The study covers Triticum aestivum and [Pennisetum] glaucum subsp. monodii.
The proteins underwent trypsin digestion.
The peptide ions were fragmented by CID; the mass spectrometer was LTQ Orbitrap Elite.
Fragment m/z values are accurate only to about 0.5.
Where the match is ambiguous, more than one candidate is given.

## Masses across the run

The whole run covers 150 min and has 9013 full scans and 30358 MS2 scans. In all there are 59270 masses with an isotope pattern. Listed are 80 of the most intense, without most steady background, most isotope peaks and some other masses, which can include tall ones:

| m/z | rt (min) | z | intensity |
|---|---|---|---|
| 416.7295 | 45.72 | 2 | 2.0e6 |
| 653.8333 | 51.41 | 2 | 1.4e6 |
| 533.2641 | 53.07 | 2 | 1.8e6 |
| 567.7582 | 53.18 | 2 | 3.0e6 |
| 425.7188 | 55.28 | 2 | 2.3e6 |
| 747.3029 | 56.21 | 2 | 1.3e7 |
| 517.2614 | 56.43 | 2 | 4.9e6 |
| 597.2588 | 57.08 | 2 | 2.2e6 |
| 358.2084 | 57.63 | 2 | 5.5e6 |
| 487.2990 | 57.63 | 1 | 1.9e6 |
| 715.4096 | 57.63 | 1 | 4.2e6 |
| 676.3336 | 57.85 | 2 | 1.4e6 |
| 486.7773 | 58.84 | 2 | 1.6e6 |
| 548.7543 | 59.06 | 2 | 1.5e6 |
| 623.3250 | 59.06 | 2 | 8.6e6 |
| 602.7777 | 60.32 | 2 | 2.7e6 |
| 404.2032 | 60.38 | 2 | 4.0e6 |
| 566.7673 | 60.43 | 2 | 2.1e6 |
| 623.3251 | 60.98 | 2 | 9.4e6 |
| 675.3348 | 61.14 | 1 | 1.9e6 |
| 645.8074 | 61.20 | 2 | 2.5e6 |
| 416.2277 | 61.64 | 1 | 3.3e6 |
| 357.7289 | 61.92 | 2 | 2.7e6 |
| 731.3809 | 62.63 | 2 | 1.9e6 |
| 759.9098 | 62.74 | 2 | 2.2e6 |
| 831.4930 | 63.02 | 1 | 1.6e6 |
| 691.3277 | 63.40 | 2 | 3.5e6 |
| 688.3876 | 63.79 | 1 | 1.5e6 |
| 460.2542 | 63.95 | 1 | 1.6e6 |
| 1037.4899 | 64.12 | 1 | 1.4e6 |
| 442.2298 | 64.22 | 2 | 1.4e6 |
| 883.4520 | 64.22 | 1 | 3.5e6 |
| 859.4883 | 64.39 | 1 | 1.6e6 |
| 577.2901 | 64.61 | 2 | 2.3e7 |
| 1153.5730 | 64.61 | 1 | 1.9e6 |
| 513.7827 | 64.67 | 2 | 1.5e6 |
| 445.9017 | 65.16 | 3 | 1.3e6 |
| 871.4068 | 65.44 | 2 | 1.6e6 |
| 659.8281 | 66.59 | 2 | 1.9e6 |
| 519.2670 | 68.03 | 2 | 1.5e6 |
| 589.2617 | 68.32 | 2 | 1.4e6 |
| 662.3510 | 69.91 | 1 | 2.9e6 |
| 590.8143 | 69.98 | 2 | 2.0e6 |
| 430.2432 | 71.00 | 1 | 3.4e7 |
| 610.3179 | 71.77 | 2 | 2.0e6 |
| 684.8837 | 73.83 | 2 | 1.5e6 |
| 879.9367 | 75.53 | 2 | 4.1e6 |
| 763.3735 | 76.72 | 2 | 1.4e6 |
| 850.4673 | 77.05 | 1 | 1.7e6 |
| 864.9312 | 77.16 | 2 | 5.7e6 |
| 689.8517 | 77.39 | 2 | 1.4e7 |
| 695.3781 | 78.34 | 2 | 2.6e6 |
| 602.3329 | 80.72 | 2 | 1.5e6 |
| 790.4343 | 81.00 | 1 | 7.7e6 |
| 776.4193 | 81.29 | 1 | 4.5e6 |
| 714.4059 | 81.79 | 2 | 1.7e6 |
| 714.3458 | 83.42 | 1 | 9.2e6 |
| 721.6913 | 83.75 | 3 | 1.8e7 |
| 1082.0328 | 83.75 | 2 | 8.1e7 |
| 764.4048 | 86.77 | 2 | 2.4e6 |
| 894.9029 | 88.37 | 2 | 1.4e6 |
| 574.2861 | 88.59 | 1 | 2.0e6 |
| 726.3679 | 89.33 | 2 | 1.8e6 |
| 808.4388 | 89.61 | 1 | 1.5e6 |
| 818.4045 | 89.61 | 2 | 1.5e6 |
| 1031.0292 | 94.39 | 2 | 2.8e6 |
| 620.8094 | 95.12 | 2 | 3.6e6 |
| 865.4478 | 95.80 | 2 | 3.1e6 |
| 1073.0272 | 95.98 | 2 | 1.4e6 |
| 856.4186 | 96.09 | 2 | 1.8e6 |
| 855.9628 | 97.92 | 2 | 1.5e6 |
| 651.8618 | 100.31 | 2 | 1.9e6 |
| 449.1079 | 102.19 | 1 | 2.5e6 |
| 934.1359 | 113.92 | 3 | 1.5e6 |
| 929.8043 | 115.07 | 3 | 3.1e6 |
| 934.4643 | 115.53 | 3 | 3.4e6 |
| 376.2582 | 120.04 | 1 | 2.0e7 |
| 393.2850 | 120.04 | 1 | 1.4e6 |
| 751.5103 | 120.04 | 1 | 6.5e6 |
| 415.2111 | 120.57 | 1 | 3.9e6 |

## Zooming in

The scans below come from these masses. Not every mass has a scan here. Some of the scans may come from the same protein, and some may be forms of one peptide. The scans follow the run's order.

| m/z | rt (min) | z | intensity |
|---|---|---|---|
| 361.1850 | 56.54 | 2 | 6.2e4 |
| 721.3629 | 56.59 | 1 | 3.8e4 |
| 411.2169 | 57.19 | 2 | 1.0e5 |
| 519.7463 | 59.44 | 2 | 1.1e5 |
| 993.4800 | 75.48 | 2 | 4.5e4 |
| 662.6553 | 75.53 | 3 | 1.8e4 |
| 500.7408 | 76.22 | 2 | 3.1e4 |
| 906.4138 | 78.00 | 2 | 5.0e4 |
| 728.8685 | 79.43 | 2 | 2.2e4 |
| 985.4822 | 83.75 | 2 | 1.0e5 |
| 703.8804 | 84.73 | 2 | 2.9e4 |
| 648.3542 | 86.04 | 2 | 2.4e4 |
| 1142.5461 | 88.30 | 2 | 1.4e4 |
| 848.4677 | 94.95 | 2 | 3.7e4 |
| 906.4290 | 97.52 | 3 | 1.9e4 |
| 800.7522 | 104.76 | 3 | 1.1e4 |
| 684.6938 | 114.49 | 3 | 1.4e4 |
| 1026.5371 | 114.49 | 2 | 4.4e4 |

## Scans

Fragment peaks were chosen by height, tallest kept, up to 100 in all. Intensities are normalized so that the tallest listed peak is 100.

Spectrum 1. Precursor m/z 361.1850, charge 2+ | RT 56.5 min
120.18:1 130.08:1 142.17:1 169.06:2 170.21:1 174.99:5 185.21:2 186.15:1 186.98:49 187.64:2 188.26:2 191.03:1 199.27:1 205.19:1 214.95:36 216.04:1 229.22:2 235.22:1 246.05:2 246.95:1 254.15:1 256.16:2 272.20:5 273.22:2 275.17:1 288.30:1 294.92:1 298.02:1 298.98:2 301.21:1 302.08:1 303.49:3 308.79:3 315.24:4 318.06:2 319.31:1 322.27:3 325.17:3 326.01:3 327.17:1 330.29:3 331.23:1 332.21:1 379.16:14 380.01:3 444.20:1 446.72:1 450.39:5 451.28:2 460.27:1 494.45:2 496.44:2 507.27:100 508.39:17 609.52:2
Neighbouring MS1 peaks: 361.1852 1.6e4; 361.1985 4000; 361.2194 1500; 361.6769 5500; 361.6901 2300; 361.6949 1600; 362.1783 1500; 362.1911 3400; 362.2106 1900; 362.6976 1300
Assignments: 174.99 is y1; 322.27 is y2; 379.16 is y3; 450.39 is y4; 507.27 is y5; 214.95 is b2; 272.20 is b3; 325.17 is b4-H2O; 186.98 is a2; 315.24 is a4; 380.01 is y3 M+1; 451.28 is y4 M+1; 508.39 is y5 M+1
Interpretation: DVGAGFR (0.90)

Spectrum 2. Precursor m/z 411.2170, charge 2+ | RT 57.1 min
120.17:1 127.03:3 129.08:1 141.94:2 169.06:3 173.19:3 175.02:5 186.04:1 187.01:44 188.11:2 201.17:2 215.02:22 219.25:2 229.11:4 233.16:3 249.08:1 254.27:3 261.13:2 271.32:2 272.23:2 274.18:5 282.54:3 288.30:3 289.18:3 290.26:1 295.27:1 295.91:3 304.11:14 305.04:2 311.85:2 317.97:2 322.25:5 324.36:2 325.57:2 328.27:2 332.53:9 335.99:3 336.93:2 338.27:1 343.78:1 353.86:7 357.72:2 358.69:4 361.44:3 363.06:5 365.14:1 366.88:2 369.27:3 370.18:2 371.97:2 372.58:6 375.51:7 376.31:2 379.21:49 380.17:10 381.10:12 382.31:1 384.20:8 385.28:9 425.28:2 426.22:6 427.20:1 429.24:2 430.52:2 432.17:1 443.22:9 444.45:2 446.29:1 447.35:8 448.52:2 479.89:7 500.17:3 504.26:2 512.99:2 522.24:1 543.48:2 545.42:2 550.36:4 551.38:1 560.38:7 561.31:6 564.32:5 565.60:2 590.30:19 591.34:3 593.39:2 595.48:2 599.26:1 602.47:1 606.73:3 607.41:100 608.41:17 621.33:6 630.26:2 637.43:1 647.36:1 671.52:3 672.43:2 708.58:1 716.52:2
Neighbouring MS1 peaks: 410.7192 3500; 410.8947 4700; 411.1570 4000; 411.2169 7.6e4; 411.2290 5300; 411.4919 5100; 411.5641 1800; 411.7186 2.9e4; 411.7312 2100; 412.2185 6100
Assignments: 175.02 is y1; 322.25 is y2; 379.21 is y3; 550.36 is y4; 607.41 is y5; 215.02 is b2; 443.22 is b4; 500.17 is b5; 590.30 is y5-NH3; 426.22 is b4-NH3; 187.01 is a2; 304.11 is y2-H2O or y5²⁺; 380.17 is y3 M+1; 427.20 is b4-NH3 M+1; 551.38 is y4 M+1; 591.34 is y5-NH3 M+1; 608.41 is y5 M+1
Interpretation: DVGK(+43.01)GFR (0.90)

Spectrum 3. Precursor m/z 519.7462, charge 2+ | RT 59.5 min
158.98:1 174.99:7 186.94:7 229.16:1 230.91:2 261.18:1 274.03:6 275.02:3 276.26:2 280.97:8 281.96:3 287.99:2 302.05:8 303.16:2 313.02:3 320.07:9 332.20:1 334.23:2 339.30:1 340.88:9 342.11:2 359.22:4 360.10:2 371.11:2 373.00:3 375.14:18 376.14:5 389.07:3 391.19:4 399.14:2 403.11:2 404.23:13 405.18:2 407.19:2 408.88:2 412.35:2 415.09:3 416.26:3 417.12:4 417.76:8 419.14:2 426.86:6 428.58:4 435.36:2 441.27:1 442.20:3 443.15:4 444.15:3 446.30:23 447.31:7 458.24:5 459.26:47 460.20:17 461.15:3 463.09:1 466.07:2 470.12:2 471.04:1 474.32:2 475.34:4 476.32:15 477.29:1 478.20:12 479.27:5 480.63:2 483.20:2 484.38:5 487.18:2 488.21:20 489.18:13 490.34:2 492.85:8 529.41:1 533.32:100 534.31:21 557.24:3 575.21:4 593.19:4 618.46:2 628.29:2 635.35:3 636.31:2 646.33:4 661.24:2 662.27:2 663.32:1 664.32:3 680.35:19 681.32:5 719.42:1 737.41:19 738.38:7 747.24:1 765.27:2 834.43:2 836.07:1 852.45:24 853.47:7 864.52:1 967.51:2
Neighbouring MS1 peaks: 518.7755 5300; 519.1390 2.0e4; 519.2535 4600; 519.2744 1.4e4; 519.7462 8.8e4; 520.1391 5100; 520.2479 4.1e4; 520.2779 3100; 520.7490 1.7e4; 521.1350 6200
Assignments: 375.14 is y3; 446.30 is y4; 533.32 is y5; 680.35 is y6; 340.88 is y6²⁺; 737.41 is y7; 852.45 is y8; 302.05 is b3; 359.22 is b4; 593.19 is b6; 664.32 is b7; 662.27 is y6-H2O; 834.43 is y8-H2O; 488.21 is b5-H2O; 575.21 is b6-H2O; 646.33 is b7-H2O; 478.20 is a5; 376.14 is y3 M+1; 447.31 is y4 M+1; 534.31 is y5 M+1; 681.32 is y6 M+1; 738.38 is y7 M+1; 853.47 is y8 M+1
Interpretation: ADDGFSATVR (0.99)

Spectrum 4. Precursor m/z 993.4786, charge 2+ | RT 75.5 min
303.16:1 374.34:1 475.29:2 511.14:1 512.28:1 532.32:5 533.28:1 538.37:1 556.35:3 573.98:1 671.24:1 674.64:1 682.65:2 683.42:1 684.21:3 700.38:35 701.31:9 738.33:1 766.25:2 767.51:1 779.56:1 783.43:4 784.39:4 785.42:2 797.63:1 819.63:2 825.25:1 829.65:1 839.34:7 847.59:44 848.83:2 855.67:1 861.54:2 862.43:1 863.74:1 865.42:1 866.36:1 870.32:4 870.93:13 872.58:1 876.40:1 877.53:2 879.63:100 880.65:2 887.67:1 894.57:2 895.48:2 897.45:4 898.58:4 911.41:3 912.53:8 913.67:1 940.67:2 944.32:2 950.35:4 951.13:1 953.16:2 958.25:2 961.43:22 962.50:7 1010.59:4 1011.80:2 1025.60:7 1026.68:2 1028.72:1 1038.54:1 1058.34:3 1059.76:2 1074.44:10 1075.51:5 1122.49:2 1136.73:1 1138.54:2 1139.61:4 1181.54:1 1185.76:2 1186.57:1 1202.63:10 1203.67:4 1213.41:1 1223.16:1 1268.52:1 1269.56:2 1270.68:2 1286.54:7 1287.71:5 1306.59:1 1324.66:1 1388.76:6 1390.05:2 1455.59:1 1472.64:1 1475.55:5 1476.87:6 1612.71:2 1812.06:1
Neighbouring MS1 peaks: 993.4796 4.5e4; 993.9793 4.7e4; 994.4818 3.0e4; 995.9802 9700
Assignments: 532.32 is y6; 700.38 is y8; 847.59 is y9; 961.43 is y10; 1074.44 is y11; 1202.63 is y12; 1388.76 is y13; 1475.55 is y14; 879.63 is y17²⁺; 784.39 is b7; 912.53 is b8; 1025.60 is b9; 1139.61 is b10; 1286.54 is b11; 894.57 is b8-H2O; 533.28 is y6 M+1; 701.31 is y8 M+1; 785.42 is b7 M+1; 913.67 is b8 M+1; 962.50 is y10 M+1; 1026.68 is b9 M+1; 1075.51 is y11 M+1; 1203.67 is y12 M+1; 1287.71 is b11 M+1
Interpretation: LDPGQSWQLNM(+15.99)PAGTAGAR (0.99)

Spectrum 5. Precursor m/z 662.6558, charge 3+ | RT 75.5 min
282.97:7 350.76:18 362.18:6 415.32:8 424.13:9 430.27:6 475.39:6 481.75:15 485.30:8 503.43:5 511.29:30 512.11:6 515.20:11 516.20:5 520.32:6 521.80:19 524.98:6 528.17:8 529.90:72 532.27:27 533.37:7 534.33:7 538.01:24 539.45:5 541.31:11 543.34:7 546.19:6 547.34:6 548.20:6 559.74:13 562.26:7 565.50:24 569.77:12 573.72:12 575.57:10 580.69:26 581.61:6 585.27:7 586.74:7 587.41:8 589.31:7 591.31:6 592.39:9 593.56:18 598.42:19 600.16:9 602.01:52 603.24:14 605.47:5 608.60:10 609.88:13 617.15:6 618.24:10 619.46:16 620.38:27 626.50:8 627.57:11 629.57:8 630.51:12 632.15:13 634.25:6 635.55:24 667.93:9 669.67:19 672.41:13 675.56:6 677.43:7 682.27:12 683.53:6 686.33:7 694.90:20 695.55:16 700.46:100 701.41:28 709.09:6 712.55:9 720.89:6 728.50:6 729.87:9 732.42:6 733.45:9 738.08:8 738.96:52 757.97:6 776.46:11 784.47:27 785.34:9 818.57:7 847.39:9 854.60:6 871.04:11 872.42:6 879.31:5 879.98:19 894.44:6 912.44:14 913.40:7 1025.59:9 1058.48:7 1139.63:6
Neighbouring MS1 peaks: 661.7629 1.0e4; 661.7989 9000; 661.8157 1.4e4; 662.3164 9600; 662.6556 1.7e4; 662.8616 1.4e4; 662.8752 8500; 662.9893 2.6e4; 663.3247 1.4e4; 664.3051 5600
Same neutral mass as scan 4, at another charge and at about the same time. The peaks in common include that scan's b7, b8, b9, b10, y6, y8 and y9.
Assignments: 475.39 is y5; 532.27 is y6; 700.46 is y8; 350.76 is y8²⁺; 847.39 is y9; 424.13 is y9²⁺; 538.01 is y11²⁺; 602.01 is y12²⁺; 694.90 is y13²⁺; 511.29 is b5; 598.42 is b6; 784.47 is b7; 912.44 is b8; 1025.59 is b9; 1139.63 is b10; 894.44 is b8-H2O; 512.11 is b5 M+1; 533.37 is y6 M+1; 701.41 is y8 M+1; 785.34 is b7 M+1; 913.40 is b8 M+1
Interpretation: LDPGQSWQLNM(+15.99)PAGTAGAR (0.99)

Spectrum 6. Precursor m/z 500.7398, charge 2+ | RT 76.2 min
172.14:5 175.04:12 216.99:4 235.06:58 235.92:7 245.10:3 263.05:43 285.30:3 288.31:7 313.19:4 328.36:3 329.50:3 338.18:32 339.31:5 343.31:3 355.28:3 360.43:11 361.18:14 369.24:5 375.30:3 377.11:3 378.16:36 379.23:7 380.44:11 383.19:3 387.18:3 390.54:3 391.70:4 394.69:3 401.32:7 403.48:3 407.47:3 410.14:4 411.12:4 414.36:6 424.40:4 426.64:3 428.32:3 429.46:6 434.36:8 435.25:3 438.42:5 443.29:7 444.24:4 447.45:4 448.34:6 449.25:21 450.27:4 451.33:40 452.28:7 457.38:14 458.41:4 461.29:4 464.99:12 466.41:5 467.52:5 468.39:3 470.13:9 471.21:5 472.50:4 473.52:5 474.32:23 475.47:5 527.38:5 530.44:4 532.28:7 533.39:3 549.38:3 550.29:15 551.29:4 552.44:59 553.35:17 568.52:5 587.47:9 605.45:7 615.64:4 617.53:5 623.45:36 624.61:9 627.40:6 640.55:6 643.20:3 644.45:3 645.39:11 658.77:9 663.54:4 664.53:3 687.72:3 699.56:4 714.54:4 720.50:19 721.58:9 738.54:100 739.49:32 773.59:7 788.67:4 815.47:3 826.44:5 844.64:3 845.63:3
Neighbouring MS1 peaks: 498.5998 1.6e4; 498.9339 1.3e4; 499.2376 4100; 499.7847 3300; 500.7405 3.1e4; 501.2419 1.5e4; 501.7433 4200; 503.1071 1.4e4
Assignments: 175.04 is y1; 338.18 is y2; 451.33 is y3; 623.45 is y5; 738.54 is y6; 263.05 is b2; 378.16 is b3; 550.29 is b5; 826.44 is b7; 720.50 is y6-H2O; 245.10 is b2-H2O; 532.28 is b5-H2O; 645.39 is b6-H2O; 235.06 is a2; 379.23 is b3 M+1; 452.28 is y3 M+1; 533.39 is b5-H2O M+1; 551.29 is b5 M+1; 624.61 is y5 M+1; 721.58 is y6-H2O M+1; 739.49 is y6 M+1
Interpretation: VYDDGLYR (0.90); else VYDGDLYR (0.05)

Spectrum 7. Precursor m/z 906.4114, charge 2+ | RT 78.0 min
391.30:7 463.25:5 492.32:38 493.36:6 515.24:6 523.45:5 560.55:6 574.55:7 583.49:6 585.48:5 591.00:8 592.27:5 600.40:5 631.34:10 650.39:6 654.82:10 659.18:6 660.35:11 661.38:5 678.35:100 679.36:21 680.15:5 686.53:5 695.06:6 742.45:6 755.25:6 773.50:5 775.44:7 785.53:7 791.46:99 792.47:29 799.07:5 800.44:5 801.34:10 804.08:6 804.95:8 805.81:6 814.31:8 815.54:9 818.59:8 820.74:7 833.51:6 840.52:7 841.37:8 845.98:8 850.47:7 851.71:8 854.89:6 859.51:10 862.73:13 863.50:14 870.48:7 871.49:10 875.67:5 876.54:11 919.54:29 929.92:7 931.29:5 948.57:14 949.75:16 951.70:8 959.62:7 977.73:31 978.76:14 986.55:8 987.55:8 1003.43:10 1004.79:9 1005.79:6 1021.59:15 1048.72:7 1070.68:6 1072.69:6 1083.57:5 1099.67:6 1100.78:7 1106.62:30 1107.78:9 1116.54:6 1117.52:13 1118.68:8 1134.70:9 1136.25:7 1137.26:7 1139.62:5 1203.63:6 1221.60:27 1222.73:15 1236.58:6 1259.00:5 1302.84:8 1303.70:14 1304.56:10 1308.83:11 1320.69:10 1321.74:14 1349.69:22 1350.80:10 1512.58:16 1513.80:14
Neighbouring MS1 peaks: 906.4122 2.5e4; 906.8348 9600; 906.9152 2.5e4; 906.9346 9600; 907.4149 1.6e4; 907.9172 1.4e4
Assignments: 391.30 is y3; 492.32 is y4; 678.35 is y5; 791.46 is y6; 977.73 is y8; 1106.62 is y9; 1221.60 is y10; 1349.69 is y11; 463.25 is b4; 1021.59 is b9; 1134.70 is b10; 1320.69 is b11; 660.35 is y5-H2O; 773.50 is y6-H2O; 959.62 is y8-H2O; 1203.63 is y10-H2O; 804.95 is y13-H2O²⁺; 1003.43 is b9-H2O; 1116.54 is b10-H2O; 1117.52 is b10-NH3; 1303.70 is b11-NH3; 493.36 is y4 M+1; 679.36 is y5 M+1; 792.47 is y6 M+1; 978.76 is y8 M+1; 1107.78 is y9 M+1; 1118.68 is b10-NH3 M+1; 1222.73 is y10 M+1; 1304.56 is b11-NH3 M+1; 1350.80 is y11 M+1
Interpretation: NANYQDESVLWTESR (0.99)

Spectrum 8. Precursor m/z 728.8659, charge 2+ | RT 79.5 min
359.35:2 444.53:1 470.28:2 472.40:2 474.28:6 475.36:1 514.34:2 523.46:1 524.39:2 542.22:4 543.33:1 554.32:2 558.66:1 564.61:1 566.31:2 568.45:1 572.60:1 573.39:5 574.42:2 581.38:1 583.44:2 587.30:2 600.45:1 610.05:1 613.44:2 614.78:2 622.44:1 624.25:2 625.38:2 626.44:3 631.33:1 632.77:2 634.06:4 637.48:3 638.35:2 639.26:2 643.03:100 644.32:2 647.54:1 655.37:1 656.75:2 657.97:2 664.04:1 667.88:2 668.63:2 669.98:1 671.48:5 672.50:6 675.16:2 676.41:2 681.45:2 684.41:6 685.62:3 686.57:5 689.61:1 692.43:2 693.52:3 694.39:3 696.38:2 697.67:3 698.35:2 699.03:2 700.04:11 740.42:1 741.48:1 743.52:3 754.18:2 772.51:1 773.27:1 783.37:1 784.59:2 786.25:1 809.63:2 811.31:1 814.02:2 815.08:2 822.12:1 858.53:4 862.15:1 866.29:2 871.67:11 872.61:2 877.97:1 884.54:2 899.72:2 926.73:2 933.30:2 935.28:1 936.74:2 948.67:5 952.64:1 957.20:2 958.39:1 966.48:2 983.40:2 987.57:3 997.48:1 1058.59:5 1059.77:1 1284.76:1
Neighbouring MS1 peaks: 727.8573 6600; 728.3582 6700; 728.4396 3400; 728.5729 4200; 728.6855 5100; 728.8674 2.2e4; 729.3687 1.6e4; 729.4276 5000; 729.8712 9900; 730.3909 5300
Assignments: 474.28 is y4; 573.39 is y5; 672.50 is y6; 743.52 is y7; 858.53 is y8; 987.57 is y9; 1058.59 is y10; 643.03 is y12²⁺; 983.40 is b10; 696.38 is b7-H2O; 475.36 is y4 M+1; 574.42 is y5 M+1; 1059.77 is y10 M+1
Interpretation: TAPEAEDAVVDALR (0.99)

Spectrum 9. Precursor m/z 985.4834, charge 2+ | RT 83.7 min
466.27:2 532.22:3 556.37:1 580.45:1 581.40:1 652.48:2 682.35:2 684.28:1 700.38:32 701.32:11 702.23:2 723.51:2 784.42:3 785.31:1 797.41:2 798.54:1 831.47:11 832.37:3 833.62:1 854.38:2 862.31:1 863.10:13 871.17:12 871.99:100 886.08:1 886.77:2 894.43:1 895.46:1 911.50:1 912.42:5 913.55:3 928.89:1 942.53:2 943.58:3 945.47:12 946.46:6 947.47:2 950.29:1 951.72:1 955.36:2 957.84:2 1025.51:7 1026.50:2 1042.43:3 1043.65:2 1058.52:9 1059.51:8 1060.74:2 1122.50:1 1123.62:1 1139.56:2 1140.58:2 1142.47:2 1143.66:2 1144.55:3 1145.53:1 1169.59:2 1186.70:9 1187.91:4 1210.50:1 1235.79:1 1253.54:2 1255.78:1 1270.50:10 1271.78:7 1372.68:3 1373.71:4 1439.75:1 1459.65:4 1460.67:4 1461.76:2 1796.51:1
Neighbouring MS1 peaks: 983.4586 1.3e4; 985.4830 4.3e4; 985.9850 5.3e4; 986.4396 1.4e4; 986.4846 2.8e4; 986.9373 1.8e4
Relative to scan 4, the neutral mass is about 15.99 Da lighter. The peaks in common include that scan's b7, b8, b9, b10, y6 and y8. Moved by the same mass: that scan's b11 to 1270.50, y9 to 831.47, y10 to 945.47, y11 to 1058.52, y12 to 1186.70.
Assignments: 532.22 is y6; 700.38 is y8; 831.47 is y9; 945.47 is y10; 1058.52 is y11; 1186.70 is y12; 1372.68 is y13; 1459.65 is y14; 871.17 is y17²⁺; 784.42 is b7; 912.42 is b8; 1025.51 is b9; 1139.56 is b10; 1270.50 is b11; 1253.54 is b11-NH3; 701.32 is y8 M+1; 785.31 is b7 M+1; 832.37 is y9 M+1; 913.55 is b8 M+1; 946.46 is y10 M+1; 1026.50 is b9 M+1; 1140.58 is b10 M+1; 1460.67 is y14 M+1
Interpretation: LDPGQSWQLNMPAGTAGAR (0.99)

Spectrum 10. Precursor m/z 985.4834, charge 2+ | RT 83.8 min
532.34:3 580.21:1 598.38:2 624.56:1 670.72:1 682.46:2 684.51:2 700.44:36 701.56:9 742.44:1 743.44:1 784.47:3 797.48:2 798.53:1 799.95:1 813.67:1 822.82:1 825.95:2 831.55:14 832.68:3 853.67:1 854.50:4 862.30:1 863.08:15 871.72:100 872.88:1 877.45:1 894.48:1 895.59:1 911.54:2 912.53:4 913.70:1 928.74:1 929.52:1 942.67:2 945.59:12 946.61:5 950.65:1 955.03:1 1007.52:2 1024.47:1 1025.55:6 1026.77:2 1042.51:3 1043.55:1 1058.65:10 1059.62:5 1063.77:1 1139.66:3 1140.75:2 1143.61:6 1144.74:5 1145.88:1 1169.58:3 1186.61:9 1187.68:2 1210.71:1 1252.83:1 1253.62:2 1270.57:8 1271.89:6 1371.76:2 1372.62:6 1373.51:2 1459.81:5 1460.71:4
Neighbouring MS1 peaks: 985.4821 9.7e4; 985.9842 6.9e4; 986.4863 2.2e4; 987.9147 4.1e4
Same precursor as scan 9 and at about the same time. Shared peaks include that scan's y6, y8, y9, y10, y11, y12, y13 and y14.
Assignments: 532.34 is y6; 700.44 is y8; 831.55 is y9; 945.59 is y10; 1058.65 is y11; 1186.61 is y12; 1372.62 is y13; 1459.81 is y14; 871.72 is y17²⁺; 784.47 is b7; 912.53 is b8; 1025.55 is b9; 1139.66 is b10; 1270.57 is b11; 1169.58 is y12-NH3; 1253.62 is b11-NH3; 701.56 is y8 M+1; 832.68 is y9 M+1; 913.70 is b8 M+1; 946.61 is y10 M+1; 1059.62 is y11 M+1; 1140.75 is b10 M+1; 1187.68 is y12 M+1; 1373.51 is y13 M+1; 1460.71 is y14 M+1
Interpretation: LDPGQSWQLNMPAGTAGAR (0.99)

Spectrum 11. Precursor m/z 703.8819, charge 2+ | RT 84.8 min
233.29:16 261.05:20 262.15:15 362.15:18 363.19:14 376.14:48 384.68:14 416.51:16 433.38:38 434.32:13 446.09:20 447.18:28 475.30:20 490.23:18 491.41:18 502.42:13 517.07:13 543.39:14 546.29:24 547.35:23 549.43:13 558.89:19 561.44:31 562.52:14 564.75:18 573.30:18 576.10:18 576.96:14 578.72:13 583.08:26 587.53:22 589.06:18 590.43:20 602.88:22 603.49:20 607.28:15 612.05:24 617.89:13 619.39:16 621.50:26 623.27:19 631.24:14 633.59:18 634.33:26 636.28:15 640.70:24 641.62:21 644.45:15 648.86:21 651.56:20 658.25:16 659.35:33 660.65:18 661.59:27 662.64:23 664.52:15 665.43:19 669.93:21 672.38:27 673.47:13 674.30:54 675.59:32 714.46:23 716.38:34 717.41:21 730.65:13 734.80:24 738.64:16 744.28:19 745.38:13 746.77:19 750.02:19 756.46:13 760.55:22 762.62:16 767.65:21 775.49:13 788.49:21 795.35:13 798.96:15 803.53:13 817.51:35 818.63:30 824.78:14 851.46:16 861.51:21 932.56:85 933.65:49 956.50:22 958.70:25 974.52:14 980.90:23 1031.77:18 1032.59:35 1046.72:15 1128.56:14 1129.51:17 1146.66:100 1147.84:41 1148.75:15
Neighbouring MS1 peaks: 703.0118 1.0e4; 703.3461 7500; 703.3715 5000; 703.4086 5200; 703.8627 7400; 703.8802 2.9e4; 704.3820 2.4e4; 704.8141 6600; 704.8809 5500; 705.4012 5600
Assignments: 362.15 is y3; 433.38 is y4; 546.29 is y5; 659.35 is y6; 716.38 is y7; 817.51 is y8; 932.56 is y9; 1031.77 is y10; 1146.66 is y11; 376.14 is b3; 475.30 is b4; 590.43 is b5; 861.51 is b8; 974.52 is b9; 956.50 is b9-H2O; 233.29 is a2; 261.05 is y2 or b2; 1128.56 is b11-H2O or y11-H2O; 434.32 is y4 M+1; 933.65 is y9 M+1; 1147.84 is y11 M+1
Interpretation: FLDVDTGIIATNK (0.99)

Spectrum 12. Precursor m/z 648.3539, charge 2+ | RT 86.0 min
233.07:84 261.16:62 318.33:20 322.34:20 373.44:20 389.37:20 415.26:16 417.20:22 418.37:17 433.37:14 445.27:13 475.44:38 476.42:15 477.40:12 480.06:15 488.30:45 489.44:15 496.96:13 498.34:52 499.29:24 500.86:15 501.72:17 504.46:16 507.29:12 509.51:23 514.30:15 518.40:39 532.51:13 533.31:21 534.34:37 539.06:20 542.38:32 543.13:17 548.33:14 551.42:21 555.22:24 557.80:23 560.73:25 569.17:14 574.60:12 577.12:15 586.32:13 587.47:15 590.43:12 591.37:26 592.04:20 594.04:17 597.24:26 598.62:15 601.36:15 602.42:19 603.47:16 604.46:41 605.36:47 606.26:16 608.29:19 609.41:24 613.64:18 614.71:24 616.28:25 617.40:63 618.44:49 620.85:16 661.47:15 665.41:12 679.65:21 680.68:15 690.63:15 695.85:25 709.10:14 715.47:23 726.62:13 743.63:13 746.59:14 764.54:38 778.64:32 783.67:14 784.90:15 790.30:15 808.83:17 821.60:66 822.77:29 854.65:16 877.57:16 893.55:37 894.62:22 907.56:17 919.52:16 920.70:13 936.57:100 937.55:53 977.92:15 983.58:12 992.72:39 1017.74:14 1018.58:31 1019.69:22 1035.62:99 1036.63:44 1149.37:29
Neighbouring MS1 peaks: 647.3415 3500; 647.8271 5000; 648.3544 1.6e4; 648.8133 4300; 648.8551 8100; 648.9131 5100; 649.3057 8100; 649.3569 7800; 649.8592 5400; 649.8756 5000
Assignments: 318.33 is y2; 389.37 is y3; 488.30 is y4; 617.40 is y5; 764.54 is y6; 821.60 is y7; 936.57 is y8; 1035.62 is y9; 518.40 is y9²⁺; 261.16 is b2; 475.44 is b4; 907.56 is b8; 514.30 is b5-H2O; 661.47 is b6-H2O; 233.07 is a2; 476.42 is b4 M+1; 489.44 is y4 M+1; 822.77 is y7 M+1; 937.55 is y8 M+1; 1036.63 is y9 M+1
Interpretation: FLVDGFEVAK(+43.01)K (0.85)

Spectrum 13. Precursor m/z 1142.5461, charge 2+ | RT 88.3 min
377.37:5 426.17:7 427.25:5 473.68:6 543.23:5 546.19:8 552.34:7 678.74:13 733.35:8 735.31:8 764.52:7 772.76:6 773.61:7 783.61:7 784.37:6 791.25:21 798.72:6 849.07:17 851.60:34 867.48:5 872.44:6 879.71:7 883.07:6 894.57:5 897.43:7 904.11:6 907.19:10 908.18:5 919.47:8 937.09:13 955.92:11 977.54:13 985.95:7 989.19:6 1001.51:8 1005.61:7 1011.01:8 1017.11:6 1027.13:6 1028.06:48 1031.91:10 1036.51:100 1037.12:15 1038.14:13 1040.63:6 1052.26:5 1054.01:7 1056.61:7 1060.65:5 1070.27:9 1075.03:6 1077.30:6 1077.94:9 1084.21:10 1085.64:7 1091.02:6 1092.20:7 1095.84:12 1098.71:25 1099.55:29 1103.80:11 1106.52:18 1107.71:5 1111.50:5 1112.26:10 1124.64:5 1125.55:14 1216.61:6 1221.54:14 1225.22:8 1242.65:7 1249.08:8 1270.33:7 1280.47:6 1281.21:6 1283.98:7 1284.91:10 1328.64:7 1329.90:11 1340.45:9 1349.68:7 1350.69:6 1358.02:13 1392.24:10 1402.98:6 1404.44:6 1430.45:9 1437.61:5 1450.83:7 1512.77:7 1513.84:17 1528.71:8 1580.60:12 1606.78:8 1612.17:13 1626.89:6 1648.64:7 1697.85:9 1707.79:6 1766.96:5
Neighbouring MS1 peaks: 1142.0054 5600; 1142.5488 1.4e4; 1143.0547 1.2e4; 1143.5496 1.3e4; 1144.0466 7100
Relative to scan 7, the neutral mass is about 472.27 Da heavier. Recurring here: scan 7's y6, y8, y9, y10 and y11. Shifted by that mass: that scan's b10 to 1606.78 (b14 here).
Assignments: 791.25 is y6; 977.54 is y8; 1106.52 is y9; 1221.54 is y10; 1349.68 is y11; 1512.77 is y12; 1697.85 is y14; 1036.51 is y17²⁺; 1606.78 is b14; 872.44 is y7-H2O; 1107.71 is y9 M+1; 1350.69 is y11 M+1
Interpretation: LVPYNANYQDESVLWTESR (0.99)

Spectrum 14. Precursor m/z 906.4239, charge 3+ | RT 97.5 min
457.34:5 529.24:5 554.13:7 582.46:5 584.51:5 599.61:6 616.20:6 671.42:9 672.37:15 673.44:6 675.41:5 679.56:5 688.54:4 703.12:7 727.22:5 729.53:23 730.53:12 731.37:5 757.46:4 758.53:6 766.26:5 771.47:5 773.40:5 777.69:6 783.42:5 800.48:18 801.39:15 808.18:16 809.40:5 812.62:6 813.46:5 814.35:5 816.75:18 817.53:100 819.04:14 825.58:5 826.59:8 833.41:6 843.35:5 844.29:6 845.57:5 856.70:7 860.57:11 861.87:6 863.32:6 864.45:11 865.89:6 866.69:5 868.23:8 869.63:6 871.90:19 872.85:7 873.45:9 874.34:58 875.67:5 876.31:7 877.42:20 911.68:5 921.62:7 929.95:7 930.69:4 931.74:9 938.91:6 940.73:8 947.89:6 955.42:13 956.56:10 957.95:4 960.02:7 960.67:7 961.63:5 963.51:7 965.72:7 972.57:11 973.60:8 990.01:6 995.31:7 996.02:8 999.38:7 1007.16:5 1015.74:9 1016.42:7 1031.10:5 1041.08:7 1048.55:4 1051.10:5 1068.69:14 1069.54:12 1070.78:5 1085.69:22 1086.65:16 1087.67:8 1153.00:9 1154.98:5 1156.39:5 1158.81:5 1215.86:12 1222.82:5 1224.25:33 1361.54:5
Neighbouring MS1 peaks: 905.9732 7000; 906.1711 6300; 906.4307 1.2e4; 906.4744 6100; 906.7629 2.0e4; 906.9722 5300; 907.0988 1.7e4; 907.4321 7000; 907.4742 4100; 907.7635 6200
Assignments: 457.34 is y4; 672.37 is y7; 729.53 is y8; 800.48 is y9; 963.51 is y10; 873.45 is y17²⁺; 1015.74 is y19²⁺; 972.57 is b8; 1085.69 is b9; 808.18 is y16-H2O²⁺; 1068.69 is b9-NH3; 673.44 is y7 M+1; 730.53 is y8 M+1; 973.60 is b8 M+1; 1069.54 is b9-NH3 M+1; 1086.65 is b9 M+1
Interpretation: GDNQSWK(+43.01)ILPWGEEAYAGGSANAPR (0.65); else (+43.01)-GDNQSWKILPWGEEAYAGGSANAPR (0.15)

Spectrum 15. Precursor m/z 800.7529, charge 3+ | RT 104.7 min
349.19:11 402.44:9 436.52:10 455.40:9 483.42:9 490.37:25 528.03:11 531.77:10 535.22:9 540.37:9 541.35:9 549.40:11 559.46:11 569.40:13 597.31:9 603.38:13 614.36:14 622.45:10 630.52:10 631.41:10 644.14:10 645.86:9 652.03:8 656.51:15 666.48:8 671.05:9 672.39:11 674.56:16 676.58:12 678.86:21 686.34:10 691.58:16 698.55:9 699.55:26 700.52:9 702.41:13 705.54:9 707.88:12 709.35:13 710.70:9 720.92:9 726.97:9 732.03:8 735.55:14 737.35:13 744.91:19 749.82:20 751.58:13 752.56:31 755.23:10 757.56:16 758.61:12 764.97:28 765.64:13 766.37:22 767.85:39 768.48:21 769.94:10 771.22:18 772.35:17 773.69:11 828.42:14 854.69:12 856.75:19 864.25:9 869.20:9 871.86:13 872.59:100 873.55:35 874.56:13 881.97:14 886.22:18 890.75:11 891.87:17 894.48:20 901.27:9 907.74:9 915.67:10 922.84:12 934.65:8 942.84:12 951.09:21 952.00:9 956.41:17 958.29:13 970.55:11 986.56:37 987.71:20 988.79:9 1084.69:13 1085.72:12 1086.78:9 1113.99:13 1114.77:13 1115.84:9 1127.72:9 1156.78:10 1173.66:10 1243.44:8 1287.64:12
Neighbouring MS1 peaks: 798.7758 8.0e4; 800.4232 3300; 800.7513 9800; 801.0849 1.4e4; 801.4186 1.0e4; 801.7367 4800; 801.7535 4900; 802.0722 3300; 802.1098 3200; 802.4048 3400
Assignments: -
Interpretation: unknown

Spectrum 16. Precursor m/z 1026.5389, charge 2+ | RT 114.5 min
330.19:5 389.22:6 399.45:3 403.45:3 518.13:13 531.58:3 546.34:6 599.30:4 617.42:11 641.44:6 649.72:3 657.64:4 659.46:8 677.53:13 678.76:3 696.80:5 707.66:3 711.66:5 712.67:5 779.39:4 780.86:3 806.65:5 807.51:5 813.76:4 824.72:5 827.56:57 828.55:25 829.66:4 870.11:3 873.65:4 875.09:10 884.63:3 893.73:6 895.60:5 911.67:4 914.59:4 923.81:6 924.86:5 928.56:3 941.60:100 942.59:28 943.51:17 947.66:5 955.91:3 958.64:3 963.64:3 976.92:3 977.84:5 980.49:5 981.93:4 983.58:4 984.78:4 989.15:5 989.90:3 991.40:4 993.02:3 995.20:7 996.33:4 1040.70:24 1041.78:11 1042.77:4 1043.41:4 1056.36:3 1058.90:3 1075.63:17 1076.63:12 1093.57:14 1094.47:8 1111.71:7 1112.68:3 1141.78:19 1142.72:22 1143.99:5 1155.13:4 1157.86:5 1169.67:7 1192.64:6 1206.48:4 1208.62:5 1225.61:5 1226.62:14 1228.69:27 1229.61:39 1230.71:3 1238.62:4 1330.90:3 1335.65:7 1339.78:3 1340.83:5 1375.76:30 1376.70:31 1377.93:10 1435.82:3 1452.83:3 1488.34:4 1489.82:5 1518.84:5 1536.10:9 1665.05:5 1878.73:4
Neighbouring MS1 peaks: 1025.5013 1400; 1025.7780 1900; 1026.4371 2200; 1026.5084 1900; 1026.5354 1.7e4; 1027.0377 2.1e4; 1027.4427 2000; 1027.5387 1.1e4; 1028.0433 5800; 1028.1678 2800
Assignments: 389.22 is y3; 617.42 is y5; 827.56 is y7; 941.60 is y8; 1040.70 is y9; 1141.78 is y10; 1228.69 is y11; 1375.76 is y12; 677.53 is b6; 911.67 is b8; 1111.71 is b10; 1225.61 is b11; 1435.82 is b13; 546.34 is b5-H2O; 659.46 is b6-H2O; 1093.57 is b10-H2O; 1208.62 is b11-NH3; 828.55 is y7 M+1; 942.59 is y8 M+1; 1041.78 is y9 M+1; 1094.47 is b10-H2O M+1; 1112.68 is b10 M+1; 1376.70 is y12 M+1
Interpretation: IDFTSIFSTVNPIVEDVR (0.99)

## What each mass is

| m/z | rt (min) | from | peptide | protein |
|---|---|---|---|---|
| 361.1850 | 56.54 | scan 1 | DVGAGFR | Uncharacterized protein (A0A9R1KCN5) |
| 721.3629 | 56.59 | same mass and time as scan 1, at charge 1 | DVGAGFR | Uncharacterized protein (A0A9R1KCN5) |
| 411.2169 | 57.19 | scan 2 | DVGK(+43.01)GFR | Uncharacterized protein (A0A9R1KCN5) |
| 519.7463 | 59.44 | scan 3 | ADDGFSATVR | Uncharacterized protein (A0A9R1KCN5) |
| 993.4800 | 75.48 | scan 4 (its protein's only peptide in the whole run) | LDPGQSWQLNM(+15.99)PAGTAGAR | Thaumatin-like protein (A0A9R1HDJ2) (rests on one peptide) |
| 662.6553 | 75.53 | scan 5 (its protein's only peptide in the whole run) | LDPGQSWQLNM(+15.99)PAGTAGAR | Thaumatin-like protein (A0A9R1HDJ2) (rests on one peptide) |
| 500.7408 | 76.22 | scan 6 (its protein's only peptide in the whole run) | VYDDGLYR | NPH3 domain-containing protein (A0A9R1KP20) (rests on one peptide) |
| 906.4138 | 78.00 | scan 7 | NANYQDESVLWTESR | Uncharacterized protein (A0A9R1KCN5) |
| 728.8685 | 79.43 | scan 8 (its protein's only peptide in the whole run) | TAPEAEDAVVDALR | nicotianamine aminotransferase (A0A3B6NPU0) (rests on one peptide) |
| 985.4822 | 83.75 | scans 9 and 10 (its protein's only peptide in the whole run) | LDPGQSWQLNMPAGTAGAR | Thaumatin-like protein (A0A9R1HDJ2) (rests on one peptide) |
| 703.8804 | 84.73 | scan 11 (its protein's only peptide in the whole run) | FLDVDTGIIATNK | 3'(2'),5'-bisphosphate nucleotidase (A0A9R1KYV6) (rests on one peptide) |
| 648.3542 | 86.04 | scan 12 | FLVDGFEVAK(+43.01)K | T-complex protein 1 subunit zeta (A0A3B6NXW9) |
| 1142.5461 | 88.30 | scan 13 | LVPYNANYQDESVLWTESR | Uncharacterized protein (A0A9R1KCN5) |
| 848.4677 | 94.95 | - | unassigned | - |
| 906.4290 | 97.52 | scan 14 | GDNQSWK(+43.01)ILPWGEEAYAGGSANAPR (uncertain) | Uncharacterized protein (A0A9R1KCN5), if the peptide is right |
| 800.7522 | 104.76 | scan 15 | unassigned | - |
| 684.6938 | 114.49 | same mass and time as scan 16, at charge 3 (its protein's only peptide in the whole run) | IDFTSIFSTVNPIVEDVR | Histidinol dehydrogenase, chloroplastic (A0A9R1EUT0) (rests on one peptide) |
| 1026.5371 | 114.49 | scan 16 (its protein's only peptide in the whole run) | IDFTSIFSTVNPIVEDVR | Histidinol dehydrogenase, chloroplastic (A0A9R1EUT0) (rests on one peptide) |

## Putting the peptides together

- Scans 1, 2, 3, 7 and 13: 5 peptides of Uncharacterized protein (CFC21_057714, A0A9R1KCN5, Triticum aestivum). These scans cover residues 123-129, 205-214 and 286-311 of its 359 residues. Scan 14 may belong here too.